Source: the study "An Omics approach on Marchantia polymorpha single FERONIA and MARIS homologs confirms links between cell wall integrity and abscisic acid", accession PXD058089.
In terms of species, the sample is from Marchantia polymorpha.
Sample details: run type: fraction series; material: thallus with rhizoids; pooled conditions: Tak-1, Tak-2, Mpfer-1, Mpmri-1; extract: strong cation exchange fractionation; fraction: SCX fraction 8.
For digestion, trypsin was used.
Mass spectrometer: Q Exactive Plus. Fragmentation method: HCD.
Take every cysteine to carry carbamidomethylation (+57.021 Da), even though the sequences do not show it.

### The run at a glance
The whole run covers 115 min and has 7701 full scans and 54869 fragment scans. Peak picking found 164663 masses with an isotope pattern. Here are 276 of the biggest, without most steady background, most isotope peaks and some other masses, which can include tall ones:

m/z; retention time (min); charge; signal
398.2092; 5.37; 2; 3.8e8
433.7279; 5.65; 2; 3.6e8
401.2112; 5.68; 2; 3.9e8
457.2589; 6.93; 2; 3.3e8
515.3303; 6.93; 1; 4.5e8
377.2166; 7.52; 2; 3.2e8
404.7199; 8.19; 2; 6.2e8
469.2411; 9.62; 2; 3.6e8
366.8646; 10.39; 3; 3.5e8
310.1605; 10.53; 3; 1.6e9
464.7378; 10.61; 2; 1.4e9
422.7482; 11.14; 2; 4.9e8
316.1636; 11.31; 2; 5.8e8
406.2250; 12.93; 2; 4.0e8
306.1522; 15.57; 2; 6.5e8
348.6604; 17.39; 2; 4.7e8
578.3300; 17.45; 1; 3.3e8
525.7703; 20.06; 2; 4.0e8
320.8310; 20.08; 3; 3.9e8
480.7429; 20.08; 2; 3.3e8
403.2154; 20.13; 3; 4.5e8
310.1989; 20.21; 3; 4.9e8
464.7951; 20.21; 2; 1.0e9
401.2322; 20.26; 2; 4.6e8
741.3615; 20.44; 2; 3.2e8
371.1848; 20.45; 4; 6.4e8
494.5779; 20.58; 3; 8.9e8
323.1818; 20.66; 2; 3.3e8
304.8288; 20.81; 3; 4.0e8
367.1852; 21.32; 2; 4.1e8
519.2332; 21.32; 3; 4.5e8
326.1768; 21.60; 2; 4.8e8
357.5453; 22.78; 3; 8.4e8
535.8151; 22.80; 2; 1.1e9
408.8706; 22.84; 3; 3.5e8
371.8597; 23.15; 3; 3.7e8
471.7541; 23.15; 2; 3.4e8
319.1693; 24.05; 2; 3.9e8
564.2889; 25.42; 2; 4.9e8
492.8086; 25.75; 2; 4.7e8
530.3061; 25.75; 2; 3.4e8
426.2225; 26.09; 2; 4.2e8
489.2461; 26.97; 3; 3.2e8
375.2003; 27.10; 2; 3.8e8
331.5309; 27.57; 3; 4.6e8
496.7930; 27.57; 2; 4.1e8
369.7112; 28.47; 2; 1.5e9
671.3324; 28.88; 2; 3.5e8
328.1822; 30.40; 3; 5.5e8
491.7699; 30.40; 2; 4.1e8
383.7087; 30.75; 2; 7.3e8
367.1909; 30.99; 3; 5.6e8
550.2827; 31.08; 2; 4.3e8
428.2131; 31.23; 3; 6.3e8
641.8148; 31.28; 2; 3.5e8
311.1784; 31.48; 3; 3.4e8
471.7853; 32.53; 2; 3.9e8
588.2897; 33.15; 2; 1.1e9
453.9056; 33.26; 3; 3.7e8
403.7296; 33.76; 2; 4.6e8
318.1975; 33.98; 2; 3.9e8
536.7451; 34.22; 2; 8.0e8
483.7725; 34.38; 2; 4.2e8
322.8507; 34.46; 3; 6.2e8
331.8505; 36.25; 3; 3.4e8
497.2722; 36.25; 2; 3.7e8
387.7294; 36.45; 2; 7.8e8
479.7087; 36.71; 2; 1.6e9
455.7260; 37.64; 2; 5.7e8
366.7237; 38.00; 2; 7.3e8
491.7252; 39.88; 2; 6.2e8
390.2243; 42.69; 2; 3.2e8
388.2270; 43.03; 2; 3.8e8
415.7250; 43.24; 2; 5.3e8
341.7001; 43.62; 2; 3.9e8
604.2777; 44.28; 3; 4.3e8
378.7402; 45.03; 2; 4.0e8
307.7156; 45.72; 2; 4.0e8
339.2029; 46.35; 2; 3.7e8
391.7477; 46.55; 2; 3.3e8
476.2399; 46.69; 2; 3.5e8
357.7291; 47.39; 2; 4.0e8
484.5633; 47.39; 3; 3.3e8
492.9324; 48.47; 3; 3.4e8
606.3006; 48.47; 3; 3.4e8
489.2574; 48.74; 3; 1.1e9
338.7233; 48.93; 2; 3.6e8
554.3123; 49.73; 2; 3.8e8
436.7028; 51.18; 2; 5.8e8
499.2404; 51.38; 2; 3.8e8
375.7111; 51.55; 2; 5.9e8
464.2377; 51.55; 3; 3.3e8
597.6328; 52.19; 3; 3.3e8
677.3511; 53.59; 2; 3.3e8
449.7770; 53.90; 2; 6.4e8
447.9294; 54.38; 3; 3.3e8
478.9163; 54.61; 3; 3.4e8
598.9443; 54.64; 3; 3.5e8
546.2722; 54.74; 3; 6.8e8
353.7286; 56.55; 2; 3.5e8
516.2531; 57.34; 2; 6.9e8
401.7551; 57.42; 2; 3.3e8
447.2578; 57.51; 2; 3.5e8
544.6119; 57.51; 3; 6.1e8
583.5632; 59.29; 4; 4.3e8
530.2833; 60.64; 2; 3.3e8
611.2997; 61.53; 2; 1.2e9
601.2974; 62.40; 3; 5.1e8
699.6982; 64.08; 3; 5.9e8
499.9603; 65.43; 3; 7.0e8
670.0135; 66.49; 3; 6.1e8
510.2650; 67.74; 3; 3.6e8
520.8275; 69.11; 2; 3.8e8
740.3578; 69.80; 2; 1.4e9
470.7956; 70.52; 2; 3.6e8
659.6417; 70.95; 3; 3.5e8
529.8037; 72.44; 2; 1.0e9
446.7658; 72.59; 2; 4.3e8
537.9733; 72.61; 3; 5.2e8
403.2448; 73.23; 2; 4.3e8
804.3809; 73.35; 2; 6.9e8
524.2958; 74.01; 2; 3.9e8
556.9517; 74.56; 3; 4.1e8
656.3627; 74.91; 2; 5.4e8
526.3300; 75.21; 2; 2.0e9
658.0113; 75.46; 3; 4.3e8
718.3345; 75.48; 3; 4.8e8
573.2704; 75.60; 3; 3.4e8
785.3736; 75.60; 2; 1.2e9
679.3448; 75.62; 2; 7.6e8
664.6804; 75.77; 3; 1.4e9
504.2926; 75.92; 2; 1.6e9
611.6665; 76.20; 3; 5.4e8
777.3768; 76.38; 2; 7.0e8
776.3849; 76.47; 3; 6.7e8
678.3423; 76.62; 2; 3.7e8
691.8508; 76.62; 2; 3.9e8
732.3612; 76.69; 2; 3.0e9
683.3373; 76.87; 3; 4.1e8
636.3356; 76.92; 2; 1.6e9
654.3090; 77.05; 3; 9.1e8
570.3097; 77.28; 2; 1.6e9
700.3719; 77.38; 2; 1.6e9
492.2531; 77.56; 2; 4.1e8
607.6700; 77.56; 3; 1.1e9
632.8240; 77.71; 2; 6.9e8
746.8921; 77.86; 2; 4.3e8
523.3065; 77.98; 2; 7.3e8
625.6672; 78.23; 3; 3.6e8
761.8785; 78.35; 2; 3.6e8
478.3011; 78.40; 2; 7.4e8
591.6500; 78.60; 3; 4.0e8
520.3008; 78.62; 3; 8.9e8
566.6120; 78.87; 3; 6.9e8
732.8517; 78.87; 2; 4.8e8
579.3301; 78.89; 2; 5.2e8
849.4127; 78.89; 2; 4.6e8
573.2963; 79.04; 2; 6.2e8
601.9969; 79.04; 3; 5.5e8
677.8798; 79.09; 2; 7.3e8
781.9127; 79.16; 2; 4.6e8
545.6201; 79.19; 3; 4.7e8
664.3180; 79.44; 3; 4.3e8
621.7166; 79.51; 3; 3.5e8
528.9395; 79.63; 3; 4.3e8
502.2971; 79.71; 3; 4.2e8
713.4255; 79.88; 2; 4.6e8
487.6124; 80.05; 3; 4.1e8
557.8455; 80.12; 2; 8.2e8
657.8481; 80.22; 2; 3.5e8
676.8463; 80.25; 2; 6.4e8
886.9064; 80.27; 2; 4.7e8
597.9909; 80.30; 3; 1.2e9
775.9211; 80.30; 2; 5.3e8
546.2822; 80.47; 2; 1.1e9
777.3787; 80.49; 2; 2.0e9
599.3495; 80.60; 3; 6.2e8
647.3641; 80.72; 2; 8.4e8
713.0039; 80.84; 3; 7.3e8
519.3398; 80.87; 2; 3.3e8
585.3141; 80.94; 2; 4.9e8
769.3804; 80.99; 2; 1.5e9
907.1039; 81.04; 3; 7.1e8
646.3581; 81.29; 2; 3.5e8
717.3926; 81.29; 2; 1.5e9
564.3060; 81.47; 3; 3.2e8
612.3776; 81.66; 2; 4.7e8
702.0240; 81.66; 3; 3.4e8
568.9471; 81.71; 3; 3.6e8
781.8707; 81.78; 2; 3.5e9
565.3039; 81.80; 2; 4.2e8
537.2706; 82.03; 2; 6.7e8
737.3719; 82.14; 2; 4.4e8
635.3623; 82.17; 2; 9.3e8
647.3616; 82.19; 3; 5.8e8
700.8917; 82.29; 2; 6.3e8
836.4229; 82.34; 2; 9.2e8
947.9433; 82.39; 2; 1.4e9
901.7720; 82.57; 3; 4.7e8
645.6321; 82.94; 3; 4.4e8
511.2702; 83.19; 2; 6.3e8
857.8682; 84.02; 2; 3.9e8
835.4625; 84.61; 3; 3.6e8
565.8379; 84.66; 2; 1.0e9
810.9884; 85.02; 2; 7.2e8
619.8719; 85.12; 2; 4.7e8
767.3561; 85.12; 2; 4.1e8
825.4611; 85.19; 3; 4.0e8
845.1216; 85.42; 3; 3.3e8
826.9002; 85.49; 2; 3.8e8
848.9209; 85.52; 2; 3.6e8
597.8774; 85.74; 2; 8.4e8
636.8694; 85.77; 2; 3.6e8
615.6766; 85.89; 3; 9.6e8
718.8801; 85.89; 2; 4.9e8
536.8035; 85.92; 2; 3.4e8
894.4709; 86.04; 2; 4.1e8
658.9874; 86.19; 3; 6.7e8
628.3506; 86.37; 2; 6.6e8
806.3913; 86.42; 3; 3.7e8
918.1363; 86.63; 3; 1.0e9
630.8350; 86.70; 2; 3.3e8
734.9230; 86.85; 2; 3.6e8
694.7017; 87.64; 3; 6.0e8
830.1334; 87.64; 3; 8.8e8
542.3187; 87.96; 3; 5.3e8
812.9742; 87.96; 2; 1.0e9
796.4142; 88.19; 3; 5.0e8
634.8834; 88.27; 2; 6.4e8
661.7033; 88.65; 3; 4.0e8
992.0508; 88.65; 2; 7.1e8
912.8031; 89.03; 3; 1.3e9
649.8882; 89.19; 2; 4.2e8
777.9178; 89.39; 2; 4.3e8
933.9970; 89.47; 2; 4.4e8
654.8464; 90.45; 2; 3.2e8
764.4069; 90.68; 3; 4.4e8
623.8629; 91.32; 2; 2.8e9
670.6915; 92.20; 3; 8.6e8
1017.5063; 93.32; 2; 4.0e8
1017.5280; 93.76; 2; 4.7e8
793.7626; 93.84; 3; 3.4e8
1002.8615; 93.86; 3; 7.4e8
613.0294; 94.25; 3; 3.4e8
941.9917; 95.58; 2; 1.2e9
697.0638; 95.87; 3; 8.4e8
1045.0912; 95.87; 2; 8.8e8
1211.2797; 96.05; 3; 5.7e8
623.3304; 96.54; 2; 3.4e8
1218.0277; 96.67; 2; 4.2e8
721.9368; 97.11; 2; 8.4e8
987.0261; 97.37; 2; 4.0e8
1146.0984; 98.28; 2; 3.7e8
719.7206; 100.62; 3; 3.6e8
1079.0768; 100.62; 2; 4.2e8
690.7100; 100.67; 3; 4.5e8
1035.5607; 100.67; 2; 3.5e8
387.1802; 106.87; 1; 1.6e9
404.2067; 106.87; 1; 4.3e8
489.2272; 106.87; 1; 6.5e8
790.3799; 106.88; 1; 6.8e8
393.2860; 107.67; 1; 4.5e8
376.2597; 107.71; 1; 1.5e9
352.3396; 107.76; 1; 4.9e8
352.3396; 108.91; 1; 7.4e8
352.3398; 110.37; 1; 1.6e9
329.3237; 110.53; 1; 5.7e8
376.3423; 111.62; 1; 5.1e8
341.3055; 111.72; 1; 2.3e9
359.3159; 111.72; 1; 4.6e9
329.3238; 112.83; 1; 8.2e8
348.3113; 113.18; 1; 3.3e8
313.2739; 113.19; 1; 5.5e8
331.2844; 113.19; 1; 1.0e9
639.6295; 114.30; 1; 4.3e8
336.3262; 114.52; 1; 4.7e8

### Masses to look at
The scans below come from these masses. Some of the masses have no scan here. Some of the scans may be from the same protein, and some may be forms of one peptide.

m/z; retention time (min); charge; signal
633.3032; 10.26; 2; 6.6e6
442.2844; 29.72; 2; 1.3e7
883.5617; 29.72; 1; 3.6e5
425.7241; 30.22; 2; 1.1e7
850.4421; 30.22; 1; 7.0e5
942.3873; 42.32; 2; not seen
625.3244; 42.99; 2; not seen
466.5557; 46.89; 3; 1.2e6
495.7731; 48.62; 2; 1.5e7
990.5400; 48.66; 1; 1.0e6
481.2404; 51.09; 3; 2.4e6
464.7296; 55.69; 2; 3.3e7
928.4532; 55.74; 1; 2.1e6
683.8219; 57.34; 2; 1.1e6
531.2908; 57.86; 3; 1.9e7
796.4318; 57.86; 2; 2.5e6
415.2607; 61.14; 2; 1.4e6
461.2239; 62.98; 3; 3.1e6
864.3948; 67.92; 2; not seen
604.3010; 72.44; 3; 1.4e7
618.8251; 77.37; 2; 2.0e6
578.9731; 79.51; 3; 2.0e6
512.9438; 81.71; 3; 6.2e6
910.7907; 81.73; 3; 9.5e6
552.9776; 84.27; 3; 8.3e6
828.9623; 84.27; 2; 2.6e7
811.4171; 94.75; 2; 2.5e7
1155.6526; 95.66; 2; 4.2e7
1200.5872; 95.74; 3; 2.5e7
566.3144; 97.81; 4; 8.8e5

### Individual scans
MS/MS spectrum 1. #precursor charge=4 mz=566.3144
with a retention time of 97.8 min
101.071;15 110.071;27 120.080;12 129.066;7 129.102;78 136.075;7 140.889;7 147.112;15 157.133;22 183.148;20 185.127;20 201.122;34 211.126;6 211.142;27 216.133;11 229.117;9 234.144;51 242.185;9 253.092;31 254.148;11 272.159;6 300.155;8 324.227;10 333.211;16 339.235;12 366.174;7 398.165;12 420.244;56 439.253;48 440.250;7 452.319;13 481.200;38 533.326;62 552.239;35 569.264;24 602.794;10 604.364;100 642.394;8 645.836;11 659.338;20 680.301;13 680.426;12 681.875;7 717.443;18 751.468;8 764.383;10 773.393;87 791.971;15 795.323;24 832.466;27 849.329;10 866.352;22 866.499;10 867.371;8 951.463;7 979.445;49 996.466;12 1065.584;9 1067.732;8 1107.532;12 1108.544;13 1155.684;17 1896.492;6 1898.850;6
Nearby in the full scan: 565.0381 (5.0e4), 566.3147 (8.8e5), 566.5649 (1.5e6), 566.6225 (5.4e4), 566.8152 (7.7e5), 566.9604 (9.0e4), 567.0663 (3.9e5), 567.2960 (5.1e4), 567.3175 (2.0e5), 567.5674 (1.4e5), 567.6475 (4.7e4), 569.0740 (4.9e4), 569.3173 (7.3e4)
Suggested sequence: HDLDAQDALKPLIDIALSVSK - very strong, 99%
Fragment matches: 101.07 is immonium Q, 110.07 is immonium H, 129.10 is y(1)-H2O, 147.11 is y(1), 157.13 is internal AL-CO, 183.15 is internal PL-CO, 185.13 is internal AL, 201.12 is internal LS, 211.14 is internal PL, 216.13 is y(2)-H2O, 229.12 is internal DL, 234.14 is y(2), 242.19 is internal LK, 253.09 is b(2), 254.15 is internal ALS-H2O, 272.16 is internal ALS, 300.16 is internal LDA, 324.23 is internal PLI, 333.21 is y(3), 339.24 is internal LKP, 366.17 is b(3), 398.17 is b(7)^2+, 420.24 is y(4), 439.25 is internal PLID, 452.32 is internal LKPL, 481.20 is b(4), 533.33 is y(5), 552.24 is b(5), 602.79 is b(11)^2+, 604.36 is y(6), 642.39 is y(12)^2+, 659.34 is b(12)^2+, 680.30 is b(6), 717.44 is y(7), 764.38 is b(14)-H2O^2+, 773.39 is b(14)^2+, 791.97 is y(15)^2+, 795.32 is b(7), 832.47 is y(8), 849.33 is b(8)-NH3, 866.35 is b(8), 979.45 is b(9), 1107.53 is b(10), 1108.54 is b(10) 13C, 1155.68 is y(11)

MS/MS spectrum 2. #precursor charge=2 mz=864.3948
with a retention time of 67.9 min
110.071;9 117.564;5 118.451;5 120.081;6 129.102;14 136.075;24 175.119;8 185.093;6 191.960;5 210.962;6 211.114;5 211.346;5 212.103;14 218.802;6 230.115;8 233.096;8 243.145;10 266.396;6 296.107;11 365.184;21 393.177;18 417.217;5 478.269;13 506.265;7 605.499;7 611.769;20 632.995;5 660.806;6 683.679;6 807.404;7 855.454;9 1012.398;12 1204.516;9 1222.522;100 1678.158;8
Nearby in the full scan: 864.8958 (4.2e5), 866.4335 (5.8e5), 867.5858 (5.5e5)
Suggested sequence: unknown

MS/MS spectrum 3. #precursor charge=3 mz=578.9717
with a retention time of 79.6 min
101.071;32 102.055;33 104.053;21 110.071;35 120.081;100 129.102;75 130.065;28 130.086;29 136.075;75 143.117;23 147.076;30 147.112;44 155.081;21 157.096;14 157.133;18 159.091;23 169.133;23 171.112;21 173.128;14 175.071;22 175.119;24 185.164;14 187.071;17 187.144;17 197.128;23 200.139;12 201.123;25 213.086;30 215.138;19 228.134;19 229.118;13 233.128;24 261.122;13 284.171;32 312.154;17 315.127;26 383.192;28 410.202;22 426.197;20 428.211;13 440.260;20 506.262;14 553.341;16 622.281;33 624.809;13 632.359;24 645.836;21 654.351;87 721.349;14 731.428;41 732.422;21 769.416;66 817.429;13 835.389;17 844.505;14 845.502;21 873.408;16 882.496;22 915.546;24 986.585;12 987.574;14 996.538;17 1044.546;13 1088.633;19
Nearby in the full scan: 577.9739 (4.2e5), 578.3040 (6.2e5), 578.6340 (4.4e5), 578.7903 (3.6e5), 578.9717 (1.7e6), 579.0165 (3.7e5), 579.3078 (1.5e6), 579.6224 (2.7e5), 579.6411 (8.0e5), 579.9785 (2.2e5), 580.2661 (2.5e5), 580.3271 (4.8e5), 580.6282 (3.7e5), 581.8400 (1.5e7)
Suggested sequence: QADIPDVNLSELGVHK - very strong, 99%
Fragment matches: 101.07 is a(1), 102.06 is immonium E, 110.07 is immonium H, 129.10 is y(1)-H2O, 130.09 is y(1)-NH3, 147.11 is y(1), 284.17 is y(2), 312.15 is internal PDV, 315.13 is b(3), 410.20 is b(4)-H2O, 426.20 is internal PDVN, 428.21 is b(4), 440.26 is y(4), 553.34 is y(5), 622.28 is b(6)-H2O, 645.84 is y(12)-NH3^2+, 654.35 is y(12)^2+, 721.35 is b(7)-H2O, 769.42 is y(7), 835.39 is b(8)-H2O, 882.50 is y(8), 996.54 is y(9)

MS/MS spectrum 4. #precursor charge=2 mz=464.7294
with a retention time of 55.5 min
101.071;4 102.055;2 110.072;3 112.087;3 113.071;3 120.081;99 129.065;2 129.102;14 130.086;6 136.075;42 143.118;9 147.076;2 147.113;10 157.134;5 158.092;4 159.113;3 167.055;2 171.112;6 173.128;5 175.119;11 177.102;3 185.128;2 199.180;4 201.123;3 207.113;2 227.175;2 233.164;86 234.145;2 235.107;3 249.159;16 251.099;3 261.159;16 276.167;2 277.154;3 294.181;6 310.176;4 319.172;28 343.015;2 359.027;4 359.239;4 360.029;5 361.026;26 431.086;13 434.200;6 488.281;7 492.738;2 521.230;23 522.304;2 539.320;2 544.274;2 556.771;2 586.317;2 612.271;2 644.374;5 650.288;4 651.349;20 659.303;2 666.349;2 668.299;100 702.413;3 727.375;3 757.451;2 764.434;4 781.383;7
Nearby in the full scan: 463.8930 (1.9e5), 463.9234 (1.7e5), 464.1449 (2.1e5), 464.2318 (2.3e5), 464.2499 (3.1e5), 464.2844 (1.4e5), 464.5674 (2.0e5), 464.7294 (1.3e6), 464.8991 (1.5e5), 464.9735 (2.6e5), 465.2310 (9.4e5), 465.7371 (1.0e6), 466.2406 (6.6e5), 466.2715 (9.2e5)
Suggested sequence: FIFSDGSR - very strong, 99%
Fragment matches: 112.09 is immonium R-NH3, 120.08 is immonium F, 158.09 is y(1)-NH3, 175.12 is y(1), 207.11 is internal FS-CO, 233.16 is a(2), 235.11 is internal FS, 261.16 is b(2), 319.17 is y(3), 434.20 is y(4), 521.23 is y(5), 650.29 is y(6)-H2O, 668.30 is y(6), 781.38 is y(7)

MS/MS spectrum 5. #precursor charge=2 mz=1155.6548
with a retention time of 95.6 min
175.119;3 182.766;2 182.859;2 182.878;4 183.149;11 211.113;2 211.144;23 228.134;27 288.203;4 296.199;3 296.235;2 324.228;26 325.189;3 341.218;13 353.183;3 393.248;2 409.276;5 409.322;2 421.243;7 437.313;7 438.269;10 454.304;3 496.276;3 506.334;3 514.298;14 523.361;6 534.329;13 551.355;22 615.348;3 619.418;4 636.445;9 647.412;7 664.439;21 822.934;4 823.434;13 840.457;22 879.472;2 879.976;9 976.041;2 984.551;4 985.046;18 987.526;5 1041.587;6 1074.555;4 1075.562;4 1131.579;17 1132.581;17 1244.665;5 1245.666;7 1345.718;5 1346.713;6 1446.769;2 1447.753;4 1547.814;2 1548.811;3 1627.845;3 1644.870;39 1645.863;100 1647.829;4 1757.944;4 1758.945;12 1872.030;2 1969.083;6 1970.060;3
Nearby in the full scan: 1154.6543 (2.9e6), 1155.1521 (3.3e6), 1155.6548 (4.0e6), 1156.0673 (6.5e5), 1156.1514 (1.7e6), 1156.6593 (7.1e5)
Suggested sequence: no reliable match

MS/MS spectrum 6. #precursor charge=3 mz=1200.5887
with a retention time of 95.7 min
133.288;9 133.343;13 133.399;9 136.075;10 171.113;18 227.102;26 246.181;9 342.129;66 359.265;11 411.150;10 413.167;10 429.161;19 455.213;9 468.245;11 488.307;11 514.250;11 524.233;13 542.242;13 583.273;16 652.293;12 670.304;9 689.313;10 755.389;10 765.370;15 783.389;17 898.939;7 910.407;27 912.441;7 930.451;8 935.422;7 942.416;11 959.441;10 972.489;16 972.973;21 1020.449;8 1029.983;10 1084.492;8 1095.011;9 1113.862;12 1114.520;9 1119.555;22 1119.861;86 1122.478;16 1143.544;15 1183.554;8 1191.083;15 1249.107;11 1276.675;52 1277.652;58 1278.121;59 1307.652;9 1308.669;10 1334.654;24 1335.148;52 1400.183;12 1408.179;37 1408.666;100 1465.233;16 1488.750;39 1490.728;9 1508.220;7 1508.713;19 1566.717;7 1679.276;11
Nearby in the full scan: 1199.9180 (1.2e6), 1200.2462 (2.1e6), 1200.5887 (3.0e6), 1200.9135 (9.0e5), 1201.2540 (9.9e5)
Suggested sequence: LGAPEDSIFNGVPLEDFGGGHPDPNLTYAEELVK picked at isotope +2 - moderate, 75%; LGAPEDSIFN[+0.9840]GVPLEDFGGGHPDPNLTYAEELVK picked at isotope +1 - very weak, 10%
Either deamidation, or the instrument picked a heavier isotope.
Fragment matches for the leading candidate: 136.08 is immonium Y, 171.11 is b(2), 246.18 is y(2), 342.13 is internal PED, 359.27 is y(3), 413.17 is internal APED, 429.16 is internal PEDS, 455.21 is internal PLED, 468.25 is b(5), 488.31 is y(4), 542.24 is internal PEDSI, 583.27 is b(6), 652.29 is b(7)-H2O, 670.30 is b(7), 689.31 is internal PEDSIF, 755.39 is a(8), 765.37 is b(8)-H2O, 783.39 is b(8), 898.94 is y(17)^2+, 912.44 is b(9)-H2O, 930.45 is b(9), 972.49 is y(18)^2+, 1029.98 is y(19)^2+, 1084.49 is b(11)-NH3, 1095.01 is b(22)-H2O^2+, 1183.55 is b(12)-NH3, 1191.08 is y(22)-NH3^2+, 1249.11 is y(23)^2+, 1276.68 is y(11), 1334.65 is y(25)^2+, 1335.15 is y(25)^2+ 13C, 1408.18 is y(26)^2+, 1488.75 is y(13), 1508.22 is y(28)^2+, 1508.71 is y(28)^2+ 13C

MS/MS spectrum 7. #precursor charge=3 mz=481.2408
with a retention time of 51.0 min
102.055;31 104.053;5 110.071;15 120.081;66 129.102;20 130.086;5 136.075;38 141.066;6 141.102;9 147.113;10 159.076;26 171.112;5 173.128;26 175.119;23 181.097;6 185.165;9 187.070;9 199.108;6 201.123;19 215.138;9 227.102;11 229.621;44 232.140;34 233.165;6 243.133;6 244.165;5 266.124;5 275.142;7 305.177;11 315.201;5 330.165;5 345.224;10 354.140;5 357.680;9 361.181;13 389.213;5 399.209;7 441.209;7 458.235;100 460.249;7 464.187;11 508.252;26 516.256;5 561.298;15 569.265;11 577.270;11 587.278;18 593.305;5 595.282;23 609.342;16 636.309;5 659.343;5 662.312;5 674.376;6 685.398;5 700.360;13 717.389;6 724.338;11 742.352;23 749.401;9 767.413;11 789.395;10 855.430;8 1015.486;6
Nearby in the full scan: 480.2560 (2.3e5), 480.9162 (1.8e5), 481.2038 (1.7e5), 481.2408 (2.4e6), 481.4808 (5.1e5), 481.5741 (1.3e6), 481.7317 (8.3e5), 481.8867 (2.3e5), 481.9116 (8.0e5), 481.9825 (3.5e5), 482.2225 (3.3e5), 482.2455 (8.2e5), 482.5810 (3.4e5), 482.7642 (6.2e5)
Suggested sequence: ESHQIFLEPEGR - very strong, 99%
Fragment matches: 102.06 is a(1), 110.07 is immonium H, 120.08 is immonium F, 159.08 is internal EG-CO, 175.12 is y(1), 181.10 is y(3)^2+, 187.07 is internal EG, 199.11 is internal EP-CO, 215.14 is internal LE-CO, 227.10 is internal EP, 229.62 is y(4)^2+, 232.14 is y(2), 243.13 is internal LE, 266.12 is internal HQ, 354.14 is b(3), 361.18 is y(3), 441.21 is y(4)-NH3, 458.24 is y(4), 464.19 is b(4)-H2O, 569.27 is y(5)-H2O, 577.27 is b(5)-H2O, 587.28 is y(5), 595.28 is b(5), 700.36 is y(6), 724.34 is b(6)-H2O, 742.35 is b(6), 855.43 is b(7)

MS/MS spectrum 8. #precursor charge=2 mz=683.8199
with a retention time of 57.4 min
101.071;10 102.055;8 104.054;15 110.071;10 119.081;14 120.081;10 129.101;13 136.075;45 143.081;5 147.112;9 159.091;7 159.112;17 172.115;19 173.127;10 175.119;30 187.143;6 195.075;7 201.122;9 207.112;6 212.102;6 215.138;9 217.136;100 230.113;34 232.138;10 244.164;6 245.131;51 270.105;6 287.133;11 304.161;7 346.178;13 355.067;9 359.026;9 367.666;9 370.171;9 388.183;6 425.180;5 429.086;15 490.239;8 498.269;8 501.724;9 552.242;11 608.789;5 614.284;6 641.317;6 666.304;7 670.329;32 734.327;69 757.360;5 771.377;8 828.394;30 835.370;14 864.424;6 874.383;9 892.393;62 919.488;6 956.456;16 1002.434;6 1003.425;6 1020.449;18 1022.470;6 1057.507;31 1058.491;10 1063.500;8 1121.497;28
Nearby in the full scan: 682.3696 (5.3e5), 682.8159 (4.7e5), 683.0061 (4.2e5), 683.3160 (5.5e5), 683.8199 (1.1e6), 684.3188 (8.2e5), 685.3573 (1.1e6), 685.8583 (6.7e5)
Suggested sequence: no peptide assigned

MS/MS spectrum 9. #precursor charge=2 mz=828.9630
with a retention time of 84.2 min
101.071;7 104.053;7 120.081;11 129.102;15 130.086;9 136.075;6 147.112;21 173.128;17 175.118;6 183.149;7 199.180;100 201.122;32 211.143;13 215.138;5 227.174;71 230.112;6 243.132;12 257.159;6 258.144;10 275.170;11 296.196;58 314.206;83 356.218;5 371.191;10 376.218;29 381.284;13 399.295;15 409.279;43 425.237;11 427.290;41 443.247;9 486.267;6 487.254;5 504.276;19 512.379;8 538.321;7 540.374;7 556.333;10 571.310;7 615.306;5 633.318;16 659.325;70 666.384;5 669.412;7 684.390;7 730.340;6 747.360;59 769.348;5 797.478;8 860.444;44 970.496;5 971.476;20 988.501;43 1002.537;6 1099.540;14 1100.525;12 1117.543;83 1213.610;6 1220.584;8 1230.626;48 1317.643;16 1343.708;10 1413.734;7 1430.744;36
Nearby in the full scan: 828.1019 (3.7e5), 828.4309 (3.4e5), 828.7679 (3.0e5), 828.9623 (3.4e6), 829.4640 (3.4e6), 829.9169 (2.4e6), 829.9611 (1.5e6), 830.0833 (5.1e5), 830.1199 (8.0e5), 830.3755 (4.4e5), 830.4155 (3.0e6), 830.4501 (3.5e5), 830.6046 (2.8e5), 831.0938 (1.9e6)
Suggested sequence: LISLLEQINEQTQK - very strong, 99%
Fragment matches: 101.07 is immonium Q, 129.10 is y(1)-H2O, 130.09 is y(1)-NH3, 147.11 is y(1), 173.13 is internal IS-CO, 199.18 is a(2), 201.12 is internal IS, 215.14 is internal LE-CO, 227.17 is b(2), 230.11 is internal QT, 243.13 is internal LE, 257.16 is y(2)-H2O, 258.14 is y(2)-NH3, 275.17 is y(2), 296.20 is b(3)-H2O, 314.21 is b(3), 356.22 is internal LLE, 371.19 is internal LEQ, 376.22 is y(3), 399.30 is a(4), 409.28 is b(4)-H2O, 427.29 is b(4), 443.25 is internal SLLE, 486.27 is y(4)-H2O, 487.25 is y(4)-NH3, 504.28 is y(4), 512.38 is a(5), 540.37 is b(5), 615.31 is y(5)-H2O, 633.32 is y(5), 669.41 is b(6), 730.34 is y(6)-NH3, 747.36 is y(6), 797.48 is b(7), 860.44 is y(7), 970.50 is y(8)-H2O, 971.48 is y(8)-NH3, 988.50 is y(8), 1099.54 is y(9)-H2O, 1100.53 is y(9)-NH3, 1117.54 is y(9), 1213.61 is y(10)-NH3, 1230.63 is y(10), 1343.71 is y(11), 1430.74 is y(12)

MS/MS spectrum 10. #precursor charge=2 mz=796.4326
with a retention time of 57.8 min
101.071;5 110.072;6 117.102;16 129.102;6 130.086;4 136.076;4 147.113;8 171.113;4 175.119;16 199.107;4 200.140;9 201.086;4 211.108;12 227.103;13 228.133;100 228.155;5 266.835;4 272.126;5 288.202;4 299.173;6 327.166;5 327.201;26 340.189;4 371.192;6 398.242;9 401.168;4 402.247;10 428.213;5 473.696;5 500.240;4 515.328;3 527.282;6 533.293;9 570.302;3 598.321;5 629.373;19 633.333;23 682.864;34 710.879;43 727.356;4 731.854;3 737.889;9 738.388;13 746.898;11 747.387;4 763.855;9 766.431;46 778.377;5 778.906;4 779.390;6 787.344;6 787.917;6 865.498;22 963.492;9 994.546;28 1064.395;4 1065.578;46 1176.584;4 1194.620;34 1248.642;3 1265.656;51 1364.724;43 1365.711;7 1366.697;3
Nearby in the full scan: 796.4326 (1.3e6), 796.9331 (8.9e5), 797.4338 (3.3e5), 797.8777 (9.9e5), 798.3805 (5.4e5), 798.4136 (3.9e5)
Suggested sequence: VQVAEAEVHNINIR - very strong, 99%
Fragment matches: 101.07 is immonium Q, 110.07 is immonium H, 171.11 is internal VA, 175.12 is y(1), 200.14 is a(2), 201.09 is internal AE, 211.11 is b(2)-NH3, 228.13 is b(2), 272.13 is internal AEA, 288.20 is y(2), 299.17 is internal QVA, 327.20 is b(3), 371.19 is internal VAEA, 398.24 is b(4), 401.17 is internal AEAE, 402.25 is y(3), 428.21 is internal QVAE, 515.33 is y(4), 527.28 is b(5), 533.29 is y(9)^2+, 598.32 is b(6), 629.37 is y(5), 633.33 is y(11)^2+, 682.86 is y(12)^2+, 727.36 is b(7), 737.89 is y(13)-H2O^2+, 738.39 is y(13)-NH3^2+, 746.90 is y(13)^2+, 766.43 is y(6), 787.92 is p-NH3^2+, 865.50 is y(7), 963.49 is b(9), 994.55 is y(8), 1065.58 is y(9), 1194.62 is y(10), 1248.64 is y(11)-NH3, 1265.66 is y(11), 1364.72 is y(12)

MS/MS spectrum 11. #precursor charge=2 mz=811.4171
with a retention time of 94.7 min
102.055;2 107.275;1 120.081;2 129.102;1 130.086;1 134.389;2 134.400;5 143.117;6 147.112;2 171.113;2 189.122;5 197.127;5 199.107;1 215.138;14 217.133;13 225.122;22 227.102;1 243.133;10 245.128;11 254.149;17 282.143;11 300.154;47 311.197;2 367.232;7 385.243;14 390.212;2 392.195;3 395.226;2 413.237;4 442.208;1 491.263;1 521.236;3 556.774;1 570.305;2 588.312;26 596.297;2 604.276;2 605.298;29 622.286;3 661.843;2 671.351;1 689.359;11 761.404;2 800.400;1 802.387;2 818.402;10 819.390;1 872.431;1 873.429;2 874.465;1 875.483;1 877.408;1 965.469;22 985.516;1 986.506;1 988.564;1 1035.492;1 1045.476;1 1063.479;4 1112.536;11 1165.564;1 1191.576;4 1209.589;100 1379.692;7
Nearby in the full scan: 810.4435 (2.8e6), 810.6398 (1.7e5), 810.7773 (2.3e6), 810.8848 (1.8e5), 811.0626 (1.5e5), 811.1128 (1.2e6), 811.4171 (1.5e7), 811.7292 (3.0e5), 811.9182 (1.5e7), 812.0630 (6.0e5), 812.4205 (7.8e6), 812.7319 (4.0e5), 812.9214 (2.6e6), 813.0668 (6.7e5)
Suggested sequence: ELGLPFFETPTGWK - very strong, 99%
Fragment matches: 102.06 is a(1), 120.08 is immonium F, 129.10 is y(1)-H2O, 130.09 is y(1)-NH3, 143.12 is internal LG-CO, 147.11 is y(1), 171.11 is internal LG, 199.11 is internal TP, 215.14 is a(2), 217.13 is internal PF-CO, 225.12 is b(2)-H2O, 243.13 is b(2), 245.13 is internal PF, 282.14 is b(3)-H2O, 300.15 is b(3), 385.24 is a(4), 390.21 is y(3), 392.20 is internal PFF, 395.23 is b(4)-H2O, 413.24 is b(4), 442.21 is internal PTGW, 491.26 is y(4), 521.24 is internal PFFE, 556.77 is y(9)^2+, 570.31 is y(5)-H2O, 588.31 is y(5), 596.30 is y(10)-H2O^2+, 605.30 is y(10)^2+, 622.29 is internal PFFET, 661.84 is y(11)^2+, 671.35 is y(6)-H2O, 689.36 is y(6), 818.40 is y(7), 965.47 is y(8), 1112.54 is y(9), 1191.58 is y(10)-H2O, 1209.59 is y(10), 1379.69 is y(12)

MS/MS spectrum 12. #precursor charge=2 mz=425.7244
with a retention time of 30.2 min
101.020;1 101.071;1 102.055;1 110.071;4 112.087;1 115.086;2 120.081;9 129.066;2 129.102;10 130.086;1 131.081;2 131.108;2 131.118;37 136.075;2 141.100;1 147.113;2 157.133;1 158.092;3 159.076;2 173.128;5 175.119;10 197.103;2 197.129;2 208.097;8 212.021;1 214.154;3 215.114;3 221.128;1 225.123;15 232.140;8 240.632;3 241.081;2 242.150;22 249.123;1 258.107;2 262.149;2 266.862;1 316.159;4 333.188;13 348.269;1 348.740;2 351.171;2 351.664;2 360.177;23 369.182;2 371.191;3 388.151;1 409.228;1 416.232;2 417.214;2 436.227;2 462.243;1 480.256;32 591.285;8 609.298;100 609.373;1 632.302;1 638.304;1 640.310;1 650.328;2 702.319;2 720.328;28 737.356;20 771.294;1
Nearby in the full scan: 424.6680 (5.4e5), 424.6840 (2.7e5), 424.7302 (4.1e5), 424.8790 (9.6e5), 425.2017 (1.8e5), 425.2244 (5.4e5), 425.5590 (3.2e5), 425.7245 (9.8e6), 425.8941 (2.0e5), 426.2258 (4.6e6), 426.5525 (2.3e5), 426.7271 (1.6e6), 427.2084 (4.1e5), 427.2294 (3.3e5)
Suggested sequence: LQEFTGR - very strong, 99%
Fragment matches: 101.07 is immonium Q, 102.06 is immonium E, 112.09 is immonium R-NH3, 120.08 is immonium F, 131.08 is internal TG-CO, 158.09 is y(1)-NH3, 159.08 is internal TG, 175.12 is y(1), 214.15 is a(2), 215.11 is y(2)-NH3, 221.13 is internal FT-CO, 225.12 is b(2)-NH3, 232.14 is y(2), 240.63 is y(4)^2+, 242.15 is b(2), 249.12 is internal FT, 258.11 is internal QE, 316.16 is y(3)-NH3, 333.19 is y(3), 360.18 is y(6)-H2O^2+, 369.18 is y(6)^2+, 371.19 is b(3), 417.21 is p-NH3^2+, 462.24 is y(4)-H2O, 480.26 is y(4), 591.29 is y(5)-H2O, 609.30 is y(5), 720.33 is y(6)-NH3, 737.36 is y(6)

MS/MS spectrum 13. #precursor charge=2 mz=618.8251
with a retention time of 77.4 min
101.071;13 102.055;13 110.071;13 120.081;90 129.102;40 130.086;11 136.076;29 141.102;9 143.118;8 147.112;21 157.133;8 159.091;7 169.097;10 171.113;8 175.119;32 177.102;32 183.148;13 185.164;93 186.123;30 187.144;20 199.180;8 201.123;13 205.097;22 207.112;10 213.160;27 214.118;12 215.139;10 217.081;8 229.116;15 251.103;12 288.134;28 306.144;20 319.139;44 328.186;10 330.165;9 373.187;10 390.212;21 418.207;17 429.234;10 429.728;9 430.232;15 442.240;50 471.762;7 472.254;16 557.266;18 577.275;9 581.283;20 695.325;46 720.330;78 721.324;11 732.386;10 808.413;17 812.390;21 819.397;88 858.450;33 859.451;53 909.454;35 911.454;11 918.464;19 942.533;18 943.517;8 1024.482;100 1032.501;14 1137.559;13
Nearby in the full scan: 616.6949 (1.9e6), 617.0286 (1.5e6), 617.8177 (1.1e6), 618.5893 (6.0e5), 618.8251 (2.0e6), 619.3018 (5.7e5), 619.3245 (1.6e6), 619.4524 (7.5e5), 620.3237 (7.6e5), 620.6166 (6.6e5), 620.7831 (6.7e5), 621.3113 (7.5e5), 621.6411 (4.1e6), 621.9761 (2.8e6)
Suggested sequence: VLDTLNGWYR - very strong, 99%
Fragment matches: 136.08 is immonium Y, 159.09 is immonium W, 175.12 is y(1), 185.16 is a(2), 213.16 is b(2), 328.19 is b(3), 330.17 is internal LDT, 429.23 is b(4), 581.28 is y(4), 695.33 is y(5), 808.41 is y(6), 909.45 is y(7), 1024.48 is y(8), 1137.56 is y(9)

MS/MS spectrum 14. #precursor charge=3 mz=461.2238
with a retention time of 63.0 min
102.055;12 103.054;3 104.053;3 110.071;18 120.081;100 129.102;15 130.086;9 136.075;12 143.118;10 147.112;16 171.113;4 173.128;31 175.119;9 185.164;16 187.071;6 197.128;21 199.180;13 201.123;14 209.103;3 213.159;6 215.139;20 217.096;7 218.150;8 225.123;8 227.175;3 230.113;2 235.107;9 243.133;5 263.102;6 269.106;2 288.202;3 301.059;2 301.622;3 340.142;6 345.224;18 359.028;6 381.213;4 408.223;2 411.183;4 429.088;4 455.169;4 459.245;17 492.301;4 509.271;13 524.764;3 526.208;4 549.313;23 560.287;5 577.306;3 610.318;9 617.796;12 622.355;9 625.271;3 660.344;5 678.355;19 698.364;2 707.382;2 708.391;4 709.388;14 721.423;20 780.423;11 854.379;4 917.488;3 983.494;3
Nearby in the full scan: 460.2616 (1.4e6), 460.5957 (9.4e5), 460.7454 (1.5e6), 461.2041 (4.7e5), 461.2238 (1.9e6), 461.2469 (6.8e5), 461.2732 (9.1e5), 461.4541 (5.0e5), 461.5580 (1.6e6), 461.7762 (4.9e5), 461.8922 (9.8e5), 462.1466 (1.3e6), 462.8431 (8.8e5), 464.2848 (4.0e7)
Suggested sequence: FDAMHAVTGAYAK - very strong, 99%
Fragment matches: 104.05 is immonium M, 110.07 is immonium H, 120.08 is immonium F, 129.10 is y(1)-H2O, 130.09 is y(1)-NH3, 136.08 is immonium Y, 143.12 is internal AV-CO, 147.11 is y(1), 171.11 is internal AV, 187.07 is internal DA, 201.12 is y(2)-NH3, 209.10 is internal HA, 218.15 is y(2), 230.11 is internal TGA, 235.11 is a(2), 263.10 is b(2), 269.11 is internal MH, 301.62 is b(5)^2+, 340.14 is internal AMH, 381.21 is y(3), 411.18 is internal AMHA, 455.17 is internal DAMH, 459.25 is y(9)^2+, 509.27 is y(5), 524.76 is y(10)^2+, 560.29 is y(11)^2+, 610.32 is y(6), 617.80 is y(12)^2+, 709.39 is y(7), 780.42 is y(8), 917.49 is y(9)

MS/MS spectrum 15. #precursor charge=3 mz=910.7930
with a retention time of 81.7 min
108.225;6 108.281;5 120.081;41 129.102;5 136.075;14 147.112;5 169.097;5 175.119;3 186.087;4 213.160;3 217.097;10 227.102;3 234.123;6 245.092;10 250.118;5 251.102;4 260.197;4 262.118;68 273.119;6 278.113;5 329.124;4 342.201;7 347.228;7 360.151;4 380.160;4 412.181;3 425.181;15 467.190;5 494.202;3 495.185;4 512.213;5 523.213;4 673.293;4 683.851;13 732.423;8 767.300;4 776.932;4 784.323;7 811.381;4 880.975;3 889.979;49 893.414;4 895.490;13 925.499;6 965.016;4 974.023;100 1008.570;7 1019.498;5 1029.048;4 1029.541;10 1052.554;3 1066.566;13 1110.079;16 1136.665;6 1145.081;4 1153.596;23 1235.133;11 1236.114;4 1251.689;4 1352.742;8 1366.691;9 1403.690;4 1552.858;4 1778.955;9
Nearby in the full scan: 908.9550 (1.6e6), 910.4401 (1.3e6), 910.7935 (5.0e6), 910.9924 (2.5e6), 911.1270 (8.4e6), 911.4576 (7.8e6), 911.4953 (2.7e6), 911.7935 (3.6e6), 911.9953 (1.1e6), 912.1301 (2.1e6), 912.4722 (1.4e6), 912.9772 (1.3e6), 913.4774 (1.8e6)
Suggested sequence: FNYSSGQPAPESITDKIYGNTLSIK - very strong, 99%
Fragment matches: 120.08 is immonium F, 129.10 is y(1)-H2O, 136.08 is immonium Y, 147.11 is y(1), 169.10 is internal PA, 186.09 is internal GQ, 227.10 is internal PE, 234.12 is a(2), 245.09 is b(2)-NH3, 250.12 is internal NY-CO, 251.10 is internal YS, 260.20 is y(2), 262.12 is b(2), 273.12 is internal SGQ, 278.11 is internal NY, 347.23 is y(3), 360.15 is internal SSGQ, 425.18 is b(3), 494.20 is b(4)-H2O, 495.19 is b(4)-NH3, 512.21 is b(4), 732.42 is y(7), 767.30 is b(7)-NH3, 776.93 is y(14)^2+, 784.32 is b(7), 880.98 is y(16)-H2O^2+, 889.98 is y(16)^2+, 895.49 is y(8), 925.50 is y(17)^2+, 965.02 is y(18)-H2O^2+, 974.02 is y(18)^2+, 1008.57 is y(9), 1029.05 is y(19)-H2O^2+, 1029.54 is y(19)-NH3^2+, 1066.57 is y(20)^2+, 1110.08 is y(21)^2+, 1136.67 is y(10), 1145.08 is y(22)-NH3^2+, 1153.60 is y(22)^2+, 1235.13 is y(23)^2+, 1251.69 is y(11), 1352.74 is y(12), 1552.86 is y(14), 1778.96 is y(16)

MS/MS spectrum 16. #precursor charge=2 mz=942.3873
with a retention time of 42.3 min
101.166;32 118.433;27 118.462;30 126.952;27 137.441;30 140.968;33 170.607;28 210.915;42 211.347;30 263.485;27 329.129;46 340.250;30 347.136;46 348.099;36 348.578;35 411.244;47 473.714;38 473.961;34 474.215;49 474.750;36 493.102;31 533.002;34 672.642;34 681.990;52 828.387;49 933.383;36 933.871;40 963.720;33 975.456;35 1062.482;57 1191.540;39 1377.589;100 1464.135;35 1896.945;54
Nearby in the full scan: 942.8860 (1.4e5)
Suggested sequence: CSVCGEESFGTGSDHVR - strong, 90%
Fragment matches: 329.13 is b(3)-H2O, 347.14 is b(3), 411.24 is y(3), 828.39 is y(8), 933.38 is p-H2O^2+, 933.87 is p-NH3^2+, 975.46 is y(9), 1062.48 is y(10), 1191.54 is y(11), 1377.59 is y(13)

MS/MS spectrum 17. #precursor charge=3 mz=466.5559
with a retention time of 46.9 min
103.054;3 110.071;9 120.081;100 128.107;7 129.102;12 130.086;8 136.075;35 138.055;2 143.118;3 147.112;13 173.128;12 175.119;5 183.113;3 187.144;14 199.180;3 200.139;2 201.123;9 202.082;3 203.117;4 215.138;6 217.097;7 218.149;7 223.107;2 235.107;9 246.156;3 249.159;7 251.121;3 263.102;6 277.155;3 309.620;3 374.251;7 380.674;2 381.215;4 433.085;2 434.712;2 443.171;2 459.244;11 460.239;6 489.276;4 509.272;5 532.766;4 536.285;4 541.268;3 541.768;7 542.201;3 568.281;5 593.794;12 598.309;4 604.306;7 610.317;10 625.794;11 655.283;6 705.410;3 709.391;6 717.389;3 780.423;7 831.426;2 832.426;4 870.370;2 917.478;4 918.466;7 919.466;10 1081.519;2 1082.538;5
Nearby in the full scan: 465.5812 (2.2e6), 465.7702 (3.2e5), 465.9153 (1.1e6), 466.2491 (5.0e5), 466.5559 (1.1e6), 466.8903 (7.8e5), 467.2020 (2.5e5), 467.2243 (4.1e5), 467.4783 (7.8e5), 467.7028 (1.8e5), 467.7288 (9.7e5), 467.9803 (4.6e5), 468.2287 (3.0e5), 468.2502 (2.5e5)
Relative to scan 14, the neutral mass is about 16.00 Da heavier. Recurring here: that scan's y(2), y(3), y(5), y(6), y(7), y(8), y(9) and y(9)^2+. Moved by the same mass, divided by the ion's charge: scan 14's b(5)^2+ to 309.62, y(10)^2+ to 532.77, y(11)^2+ to 568.28, y(12)^2+ to 625.79.
Suggested sequence: FDAM[+15.9949]HAVTGAYAK - very strong, 99%
Fragment matches: 110.07 is immonium H, 120.08 is immonium F, 129.10 is y(1)-H2O, 130.09 is y(1)-NH3, 136.08 is immonium Y, 147.11 is y(1), 200.14 is y(2)-H2O, 201.12 is y(2)-NH3, 218.15 is y(2), 235.11 is a(2), 263.10 is b(2), 309.62 is b(5)^2+, 381.22 is y(3), 459.24 is y(9)^2+, 509.27 is y(5), 532.77 is y(10)^2+, 536.29 is y(11)-CH4SO^2+, 568.28 is y(11)^2+, 593.79 is y(12)-CH4SO^2+, 610.32 is y(6), 625.79 is y(12)^2+, 709.39 is y(7), 780.42 is y(8), 917.48 is y(9)

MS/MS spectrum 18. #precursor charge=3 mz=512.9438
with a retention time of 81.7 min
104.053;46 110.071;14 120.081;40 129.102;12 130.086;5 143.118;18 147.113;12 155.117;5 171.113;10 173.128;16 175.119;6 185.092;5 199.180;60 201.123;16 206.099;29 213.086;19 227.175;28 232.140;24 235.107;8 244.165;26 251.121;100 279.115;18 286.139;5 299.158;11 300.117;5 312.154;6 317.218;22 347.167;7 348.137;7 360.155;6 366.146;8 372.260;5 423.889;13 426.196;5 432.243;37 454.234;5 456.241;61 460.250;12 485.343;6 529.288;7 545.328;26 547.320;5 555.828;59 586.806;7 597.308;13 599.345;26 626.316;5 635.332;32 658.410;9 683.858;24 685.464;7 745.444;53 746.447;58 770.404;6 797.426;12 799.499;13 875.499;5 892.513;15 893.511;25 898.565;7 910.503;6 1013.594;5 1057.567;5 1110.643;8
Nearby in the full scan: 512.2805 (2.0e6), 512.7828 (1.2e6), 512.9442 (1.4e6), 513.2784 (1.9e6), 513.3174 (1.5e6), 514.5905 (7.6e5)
Suggested sequence: VAPPDFLTVHLDGR - very strong, 99%
Fragment matches: 110.07 is immonium H, 120.08 is immonium F, 143.12 is a(2), 171.11 is b(2), 175.12 is y(1), 232.14 is y(2), 286.14 is internal LDG, 299.16 is y(5)^2+, 347.17 is y(3), 360.16 is internal PDF, 423.89 is y(11)^3+, 456.24 is y(12)^3+, 460.25 is y(4), 529.29 is y(9)^2+, 586.81 is y(10)^2+, 597.31 is y(5), 635.33 is y(11)^2+, 683.86 is y(12)^2+, 797.43 is y(7), 910.50 is y(8), 1057.57 is y(9)

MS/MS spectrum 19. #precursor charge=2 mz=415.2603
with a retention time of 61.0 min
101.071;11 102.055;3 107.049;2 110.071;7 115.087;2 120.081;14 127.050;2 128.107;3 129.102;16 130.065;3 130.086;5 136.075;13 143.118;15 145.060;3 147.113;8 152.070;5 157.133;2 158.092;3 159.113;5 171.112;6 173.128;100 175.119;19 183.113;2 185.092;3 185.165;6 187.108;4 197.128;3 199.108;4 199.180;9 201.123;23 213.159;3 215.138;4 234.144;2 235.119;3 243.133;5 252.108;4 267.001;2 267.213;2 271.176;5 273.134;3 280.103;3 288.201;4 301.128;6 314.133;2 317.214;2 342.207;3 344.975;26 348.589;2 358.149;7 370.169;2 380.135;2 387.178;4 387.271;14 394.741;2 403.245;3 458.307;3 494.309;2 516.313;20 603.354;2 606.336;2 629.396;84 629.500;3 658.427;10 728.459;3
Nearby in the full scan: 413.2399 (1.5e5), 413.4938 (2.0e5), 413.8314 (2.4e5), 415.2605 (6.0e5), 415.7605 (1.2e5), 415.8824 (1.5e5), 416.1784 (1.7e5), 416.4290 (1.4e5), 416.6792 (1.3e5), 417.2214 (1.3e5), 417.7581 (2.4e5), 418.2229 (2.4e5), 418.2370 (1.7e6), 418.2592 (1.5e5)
Suggested sequence: TVLEVLR - very strong, 99%
Fragment matches: 102.06 is immonium E, 158.09 is y(1)-NH3, 173.13 is a(2), 175.12 is y(1), 183.11 is b(2)-H2O, 185.17 is internal VL-CO, 201.12 is b(2), 213.16 is internal VL, 215.14 is internal LE-CO, 243.13 is internal LE, 271.18 is y(2)-NH3, 288.20 is y(2), 387.27 is y(3), 516.31 is y(4), 629.40 is y(5), 728.46 is y(6)

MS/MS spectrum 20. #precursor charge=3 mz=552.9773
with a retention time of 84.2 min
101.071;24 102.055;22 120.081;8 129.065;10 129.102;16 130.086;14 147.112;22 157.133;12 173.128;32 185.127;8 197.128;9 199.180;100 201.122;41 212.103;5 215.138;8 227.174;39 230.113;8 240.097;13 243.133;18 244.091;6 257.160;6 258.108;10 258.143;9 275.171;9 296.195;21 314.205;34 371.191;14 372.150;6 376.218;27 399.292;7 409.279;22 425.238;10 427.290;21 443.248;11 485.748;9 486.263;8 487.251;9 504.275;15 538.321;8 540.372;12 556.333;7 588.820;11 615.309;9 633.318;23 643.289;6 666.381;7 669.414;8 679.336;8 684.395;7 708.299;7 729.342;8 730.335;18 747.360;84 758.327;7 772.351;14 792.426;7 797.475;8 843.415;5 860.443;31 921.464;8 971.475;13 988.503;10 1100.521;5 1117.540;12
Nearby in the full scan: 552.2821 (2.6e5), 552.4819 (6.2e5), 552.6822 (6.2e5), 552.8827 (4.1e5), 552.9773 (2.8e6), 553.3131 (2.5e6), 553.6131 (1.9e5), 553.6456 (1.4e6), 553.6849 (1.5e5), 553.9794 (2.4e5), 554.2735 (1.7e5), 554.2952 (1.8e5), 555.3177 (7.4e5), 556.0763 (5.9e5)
The same neutral mass as scan 9, at another charge and at about the same time. Recurring here: that scan's y(2), y(3), y(4), y(5), y(6), y(7), y(8) and y(9).
Suggested sequence: LISLLEQINEQTQK - very strong, 99%
Fragment matches: 101.07 is immonium Q, 102.06 is immonium E, 129.10 is y(1)-H2O, 130.09 is y(1)-NH3, 147.11 is y(1), 173.13 is internal IS-CO, 199.18 is a(2), 201.12 is internal IS, 212.10 is internal QT-H2O, 215.14 is internal LE-CO, 227.17 is b(2), 230.11 is internal QT, 240.10 is internal EQ-H2O, 243.13 is internal LE, 244.09 is internal NE, 257.16 is y(2)-H2O, 258.11 is internal EQ, 258.14 is y(2)-NH3, 275.17 is y(2), 296.20 is b(3)-H2O, 314.21 is b(3), 371.19 is internal LEQ, 372.15 is internal NEQ, 376.22 is y(3), 399.29 is a(4), 409.28 is b(4)-H2O, 427.29 is b(4), 443.25 is internal SLLE, 485.75 is y(8)-H2O^2+, 486.26 is y(4)-H2O, 487.25 is y(4)-NH3, 504.28 is y(4), 540.37 is b(5), 615.31 is y(5)-H2O, 633.32 is y(5), 669.41 is b(6), 730.34 is y(6)-NH3, 747.36 is y(6), 797.48 is b(7), 843.42 is y(7)-NH3, 860.44 is y(7), 971.48 is y(8)-NH3, 988.50 is y(8), 1100.52 is y(9)-NH3, 1117.54 is y(9)

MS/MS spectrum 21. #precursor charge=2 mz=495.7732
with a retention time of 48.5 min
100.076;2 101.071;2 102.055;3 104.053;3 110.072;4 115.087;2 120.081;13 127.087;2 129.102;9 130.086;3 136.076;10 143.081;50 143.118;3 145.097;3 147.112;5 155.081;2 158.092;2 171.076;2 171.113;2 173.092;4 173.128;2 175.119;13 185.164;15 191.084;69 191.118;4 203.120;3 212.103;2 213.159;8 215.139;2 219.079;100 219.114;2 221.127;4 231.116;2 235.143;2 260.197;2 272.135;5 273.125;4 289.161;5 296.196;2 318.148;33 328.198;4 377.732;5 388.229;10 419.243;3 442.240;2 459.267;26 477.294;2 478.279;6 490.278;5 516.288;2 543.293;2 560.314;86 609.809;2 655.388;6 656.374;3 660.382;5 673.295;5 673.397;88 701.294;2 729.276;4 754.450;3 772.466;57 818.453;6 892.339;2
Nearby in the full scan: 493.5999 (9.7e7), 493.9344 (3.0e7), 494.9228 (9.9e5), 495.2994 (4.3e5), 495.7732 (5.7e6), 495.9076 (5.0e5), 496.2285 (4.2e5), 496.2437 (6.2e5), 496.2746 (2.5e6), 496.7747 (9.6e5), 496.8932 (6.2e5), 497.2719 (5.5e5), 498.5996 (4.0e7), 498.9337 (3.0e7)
Suggested sequence: SMVLTAVNR - very strong, 99%
Fragment matches: 104.05 is immonium M, 143.12 is internal AV-CO, 145.10 is internal TA-CO, 155.08 is internal TA-H2O, 158.09 is y(1)-NH3, 171.11 is internal AV, 173.09 is internal TA, 175.12 is y(1), 185.16 is internal VL-CO, 191.08 is a(2), 203.12 is internal MV-CO, 213.16 is internal VL, 215.14 is internal LT, 219.08 is b(2), 231.12 is internal MV, 272.14 is y(2)-NH3, 289.16 is y(2), 318.15 is b(3), 328.20 is y(6)-H2O^2+, 377.73 is y(7)-H2O^2+, 388.23 is y(3), 442.24 is y(4)-NH3, 459.27 is y(4), 543.29 is y(5)-NH3, 560.31 is y(5), 655.39 is y(6)-H2O, 656.37 is y(6)-NH3, 673.40 is y(6), 754.45 is y(7)-H2O, 772.47 is y(7)

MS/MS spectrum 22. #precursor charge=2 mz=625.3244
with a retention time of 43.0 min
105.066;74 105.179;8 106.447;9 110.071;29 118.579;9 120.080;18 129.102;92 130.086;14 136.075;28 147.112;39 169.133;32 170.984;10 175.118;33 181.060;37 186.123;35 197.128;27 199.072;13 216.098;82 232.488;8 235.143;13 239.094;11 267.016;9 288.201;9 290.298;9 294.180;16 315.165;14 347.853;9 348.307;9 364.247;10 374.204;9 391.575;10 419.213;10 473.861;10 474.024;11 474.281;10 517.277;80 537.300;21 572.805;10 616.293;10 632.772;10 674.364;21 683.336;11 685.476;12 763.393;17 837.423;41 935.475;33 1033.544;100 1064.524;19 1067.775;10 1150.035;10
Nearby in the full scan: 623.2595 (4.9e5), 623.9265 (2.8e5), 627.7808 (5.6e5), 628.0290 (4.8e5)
Suggested sequence: SQPVYHGVSFK picked at isotope +1 - strong, 90%
Fragment matches: 110.07 is immonium H, 120.08 is immonium F, 129.10 is y(1)-H2O, 130.09 is y(1)-NH3, 136.08 is immonium Y, 147.11 is y(1), 169.13 is internal PV-CO, 197.13 is internal PV, 199.07 is b(2)-NH3, 216.10 is b(2), 294.18 is y(2), 419.21 is y(7)^2+, 517.28 is y(9)^2+, 537.30 is y(5), 674.36 is y(6), 837.42 is y(7), 1033.54 is y(9)

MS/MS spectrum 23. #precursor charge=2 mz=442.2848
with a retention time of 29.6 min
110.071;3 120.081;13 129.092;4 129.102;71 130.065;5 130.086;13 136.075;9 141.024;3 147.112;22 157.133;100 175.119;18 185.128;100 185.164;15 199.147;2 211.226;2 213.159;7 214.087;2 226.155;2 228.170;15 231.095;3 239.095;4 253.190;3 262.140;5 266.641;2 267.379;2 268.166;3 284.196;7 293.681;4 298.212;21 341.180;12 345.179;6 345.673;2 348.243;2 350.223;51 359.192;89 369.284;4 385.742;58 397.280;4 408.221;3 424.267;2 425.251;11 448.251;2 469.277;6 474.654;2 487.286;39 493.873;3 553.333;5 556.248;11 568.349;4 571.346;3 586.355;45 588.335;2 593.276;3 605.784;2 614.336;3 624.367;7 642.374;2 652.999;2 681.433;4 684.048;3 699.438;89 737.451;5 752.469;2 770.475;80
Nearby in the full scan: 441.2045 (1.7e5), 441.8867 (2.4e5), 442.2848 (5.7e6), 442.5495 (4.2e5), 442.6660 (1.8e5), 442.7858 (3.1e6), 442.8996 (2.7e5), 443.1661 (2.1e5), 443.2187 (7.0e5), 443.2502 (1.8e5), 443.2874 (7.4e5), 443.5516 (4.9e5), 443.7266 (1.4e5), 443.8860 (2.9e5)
Suggested sequence: IALVKPDK - very strong, 99%
Fragment matches: 129.10 is y(1)-H2O, 130.09 is y(1)-NH3, 147.11 is y(1), 157.13 is a(2), 185.13 is b(2), 185.16 is internal LV-CO, 213.16 is internal LV, 226.16 is internal KP, 228.17 is internal VK, 262.14 is y(2), 284.20 is internal ALV, 293.68 is y(5)^2+, 298.21 is b(3), 341.18 is y(3)-H2O, 350.22 is y(6)^2+, 359.19 is y(3), 369.28 is a(4), 385.74 is y(7)^2+, 397.28 is b(4), 469.28 is y(4)-H2O, 487.29 is y(4), 568.35 is y(5)-H2O, 586.36 is y(5), 681.43 is y(6)-H2O, 699.44 is y(6), 737.45 is b(7), 752.47 is y(7)-H2O, 770.48 is y(7)

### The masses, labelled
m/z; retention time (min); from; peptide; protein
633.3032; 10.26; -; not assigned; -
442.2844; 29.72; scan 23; IALVKPDK; Uncharacterized protein (A0A176VH90)
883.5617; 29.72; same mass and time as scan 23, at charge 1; IALVKPDK; Uncharacterized protein (A0A176VH90)
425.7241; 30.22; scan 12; LQEFTGR; PGM1
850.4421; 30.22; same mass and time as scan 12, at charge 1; LQEFTGR; PGM1
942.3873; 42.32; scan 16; CSVCGEESFGTGSDHVR; PGM1
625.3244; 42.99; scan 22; SQPVYHGVSFK picked at isotope +1; -
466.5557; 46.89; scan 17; FDAM[+15.9949]HAVTGAYAK; PGM1
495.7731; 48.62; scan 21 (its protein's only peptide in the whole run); SMVLTAVNR; Arginine biosynthesis bifunctional protein ArgJ, chloroplastic (A0A176WEK2) (rests on one peptide)
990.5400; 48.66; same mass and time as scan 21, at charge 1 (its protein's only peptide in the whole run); SMVLTAVNR; Arginine biosynthesis bifunctional protein ArgJ, chloroplastic (A0A176WEK2) (rests on one peptide)
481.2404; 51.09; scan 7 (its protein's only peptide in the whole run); ESHQIFLEPEGR; tRNA uridine 5-carboxymethylaminomethyl modification enzyme C-terminal subdomain domain-containing protein (A0A176VUR9) (rests on one peptide)
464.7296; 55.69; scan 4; FIFSDGSR; PGM1
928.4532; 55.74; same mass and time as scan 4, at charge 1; FIFSDGSR; PGM1
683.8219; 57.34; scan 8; not assigned; -
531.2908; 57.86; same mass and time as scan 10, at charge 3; VQVAEAEVHNINIR; Uncharacterized protein (A0A176WR86)
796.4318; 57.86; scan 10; VQVAEAEVHNINIR; Uncharacterized protein (A0A176WR86)
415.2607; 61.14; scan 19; TVLEVLR; Uncharacterized protein (A0A176WJL1)
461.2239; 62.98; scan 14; FDAMHAVTGAYAK; PGM1
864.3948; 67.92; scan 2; not assigned; -
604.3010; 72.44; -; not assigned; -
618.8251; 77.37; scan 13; VLDTLNGWYR; Uncharacterized protein (A0A176WR86)
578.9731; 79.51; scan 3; QADIPDVNLSELGVHK; PGM1
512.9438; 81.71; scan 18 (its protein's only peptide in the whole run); VAPPDFLTVHLDGR; DNA-directed RNA polymerase subunit beta (A0A176W9L9) (rests on one peptide)
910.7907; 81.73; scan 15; FNYSSGQPAPESITDKIYGNTLSIK; PGM1
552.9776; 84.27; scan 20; LISLLEQINEQTQK; Uncharacterized protein (A0A176VH90)
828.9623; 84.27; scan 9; LISLLEQINEQTQK; Uncharacterized protein (A0A176VH90)
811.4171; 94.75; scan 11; ELGLPFFETPTGWK; PGM1
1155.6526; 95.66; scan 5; not assigned; -
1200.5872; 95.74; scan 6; LGAPEDSIFNGVPLEDFGGGHPDPNLTYAEELVK picked at isotope +2 (uncertain); PGM1
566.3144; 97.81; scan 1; HDLDAQDALKPLIDIALSVSK; PGM1

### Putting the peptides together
- Scans 1, 3, 4, 6, 11, 12, 14, 15, 16 and 17: 9 peptides of Phosphoglucomutase 1, chloroplastic (PGM1, A0A2R6W0K6). These scans cover residues 225-249, 253-268, 309-321, 328-361, 433-446, 457-473, 582-589 and 618-645 of its 652 residues.
- Scans 9, 20 and 23: 2 peptides of Uncharacterized protein (AXG93_1520s1100, A0A176VH90). These scans cover residues 72-79 and 105-118 of its 136 residues.
- Scans 10 and 13: 2 peptides of Uncharacterized protein (AXG93_3546s1020, A0A176WR86). These scans cover residues 280-289 and 310-323 of its 753 residues.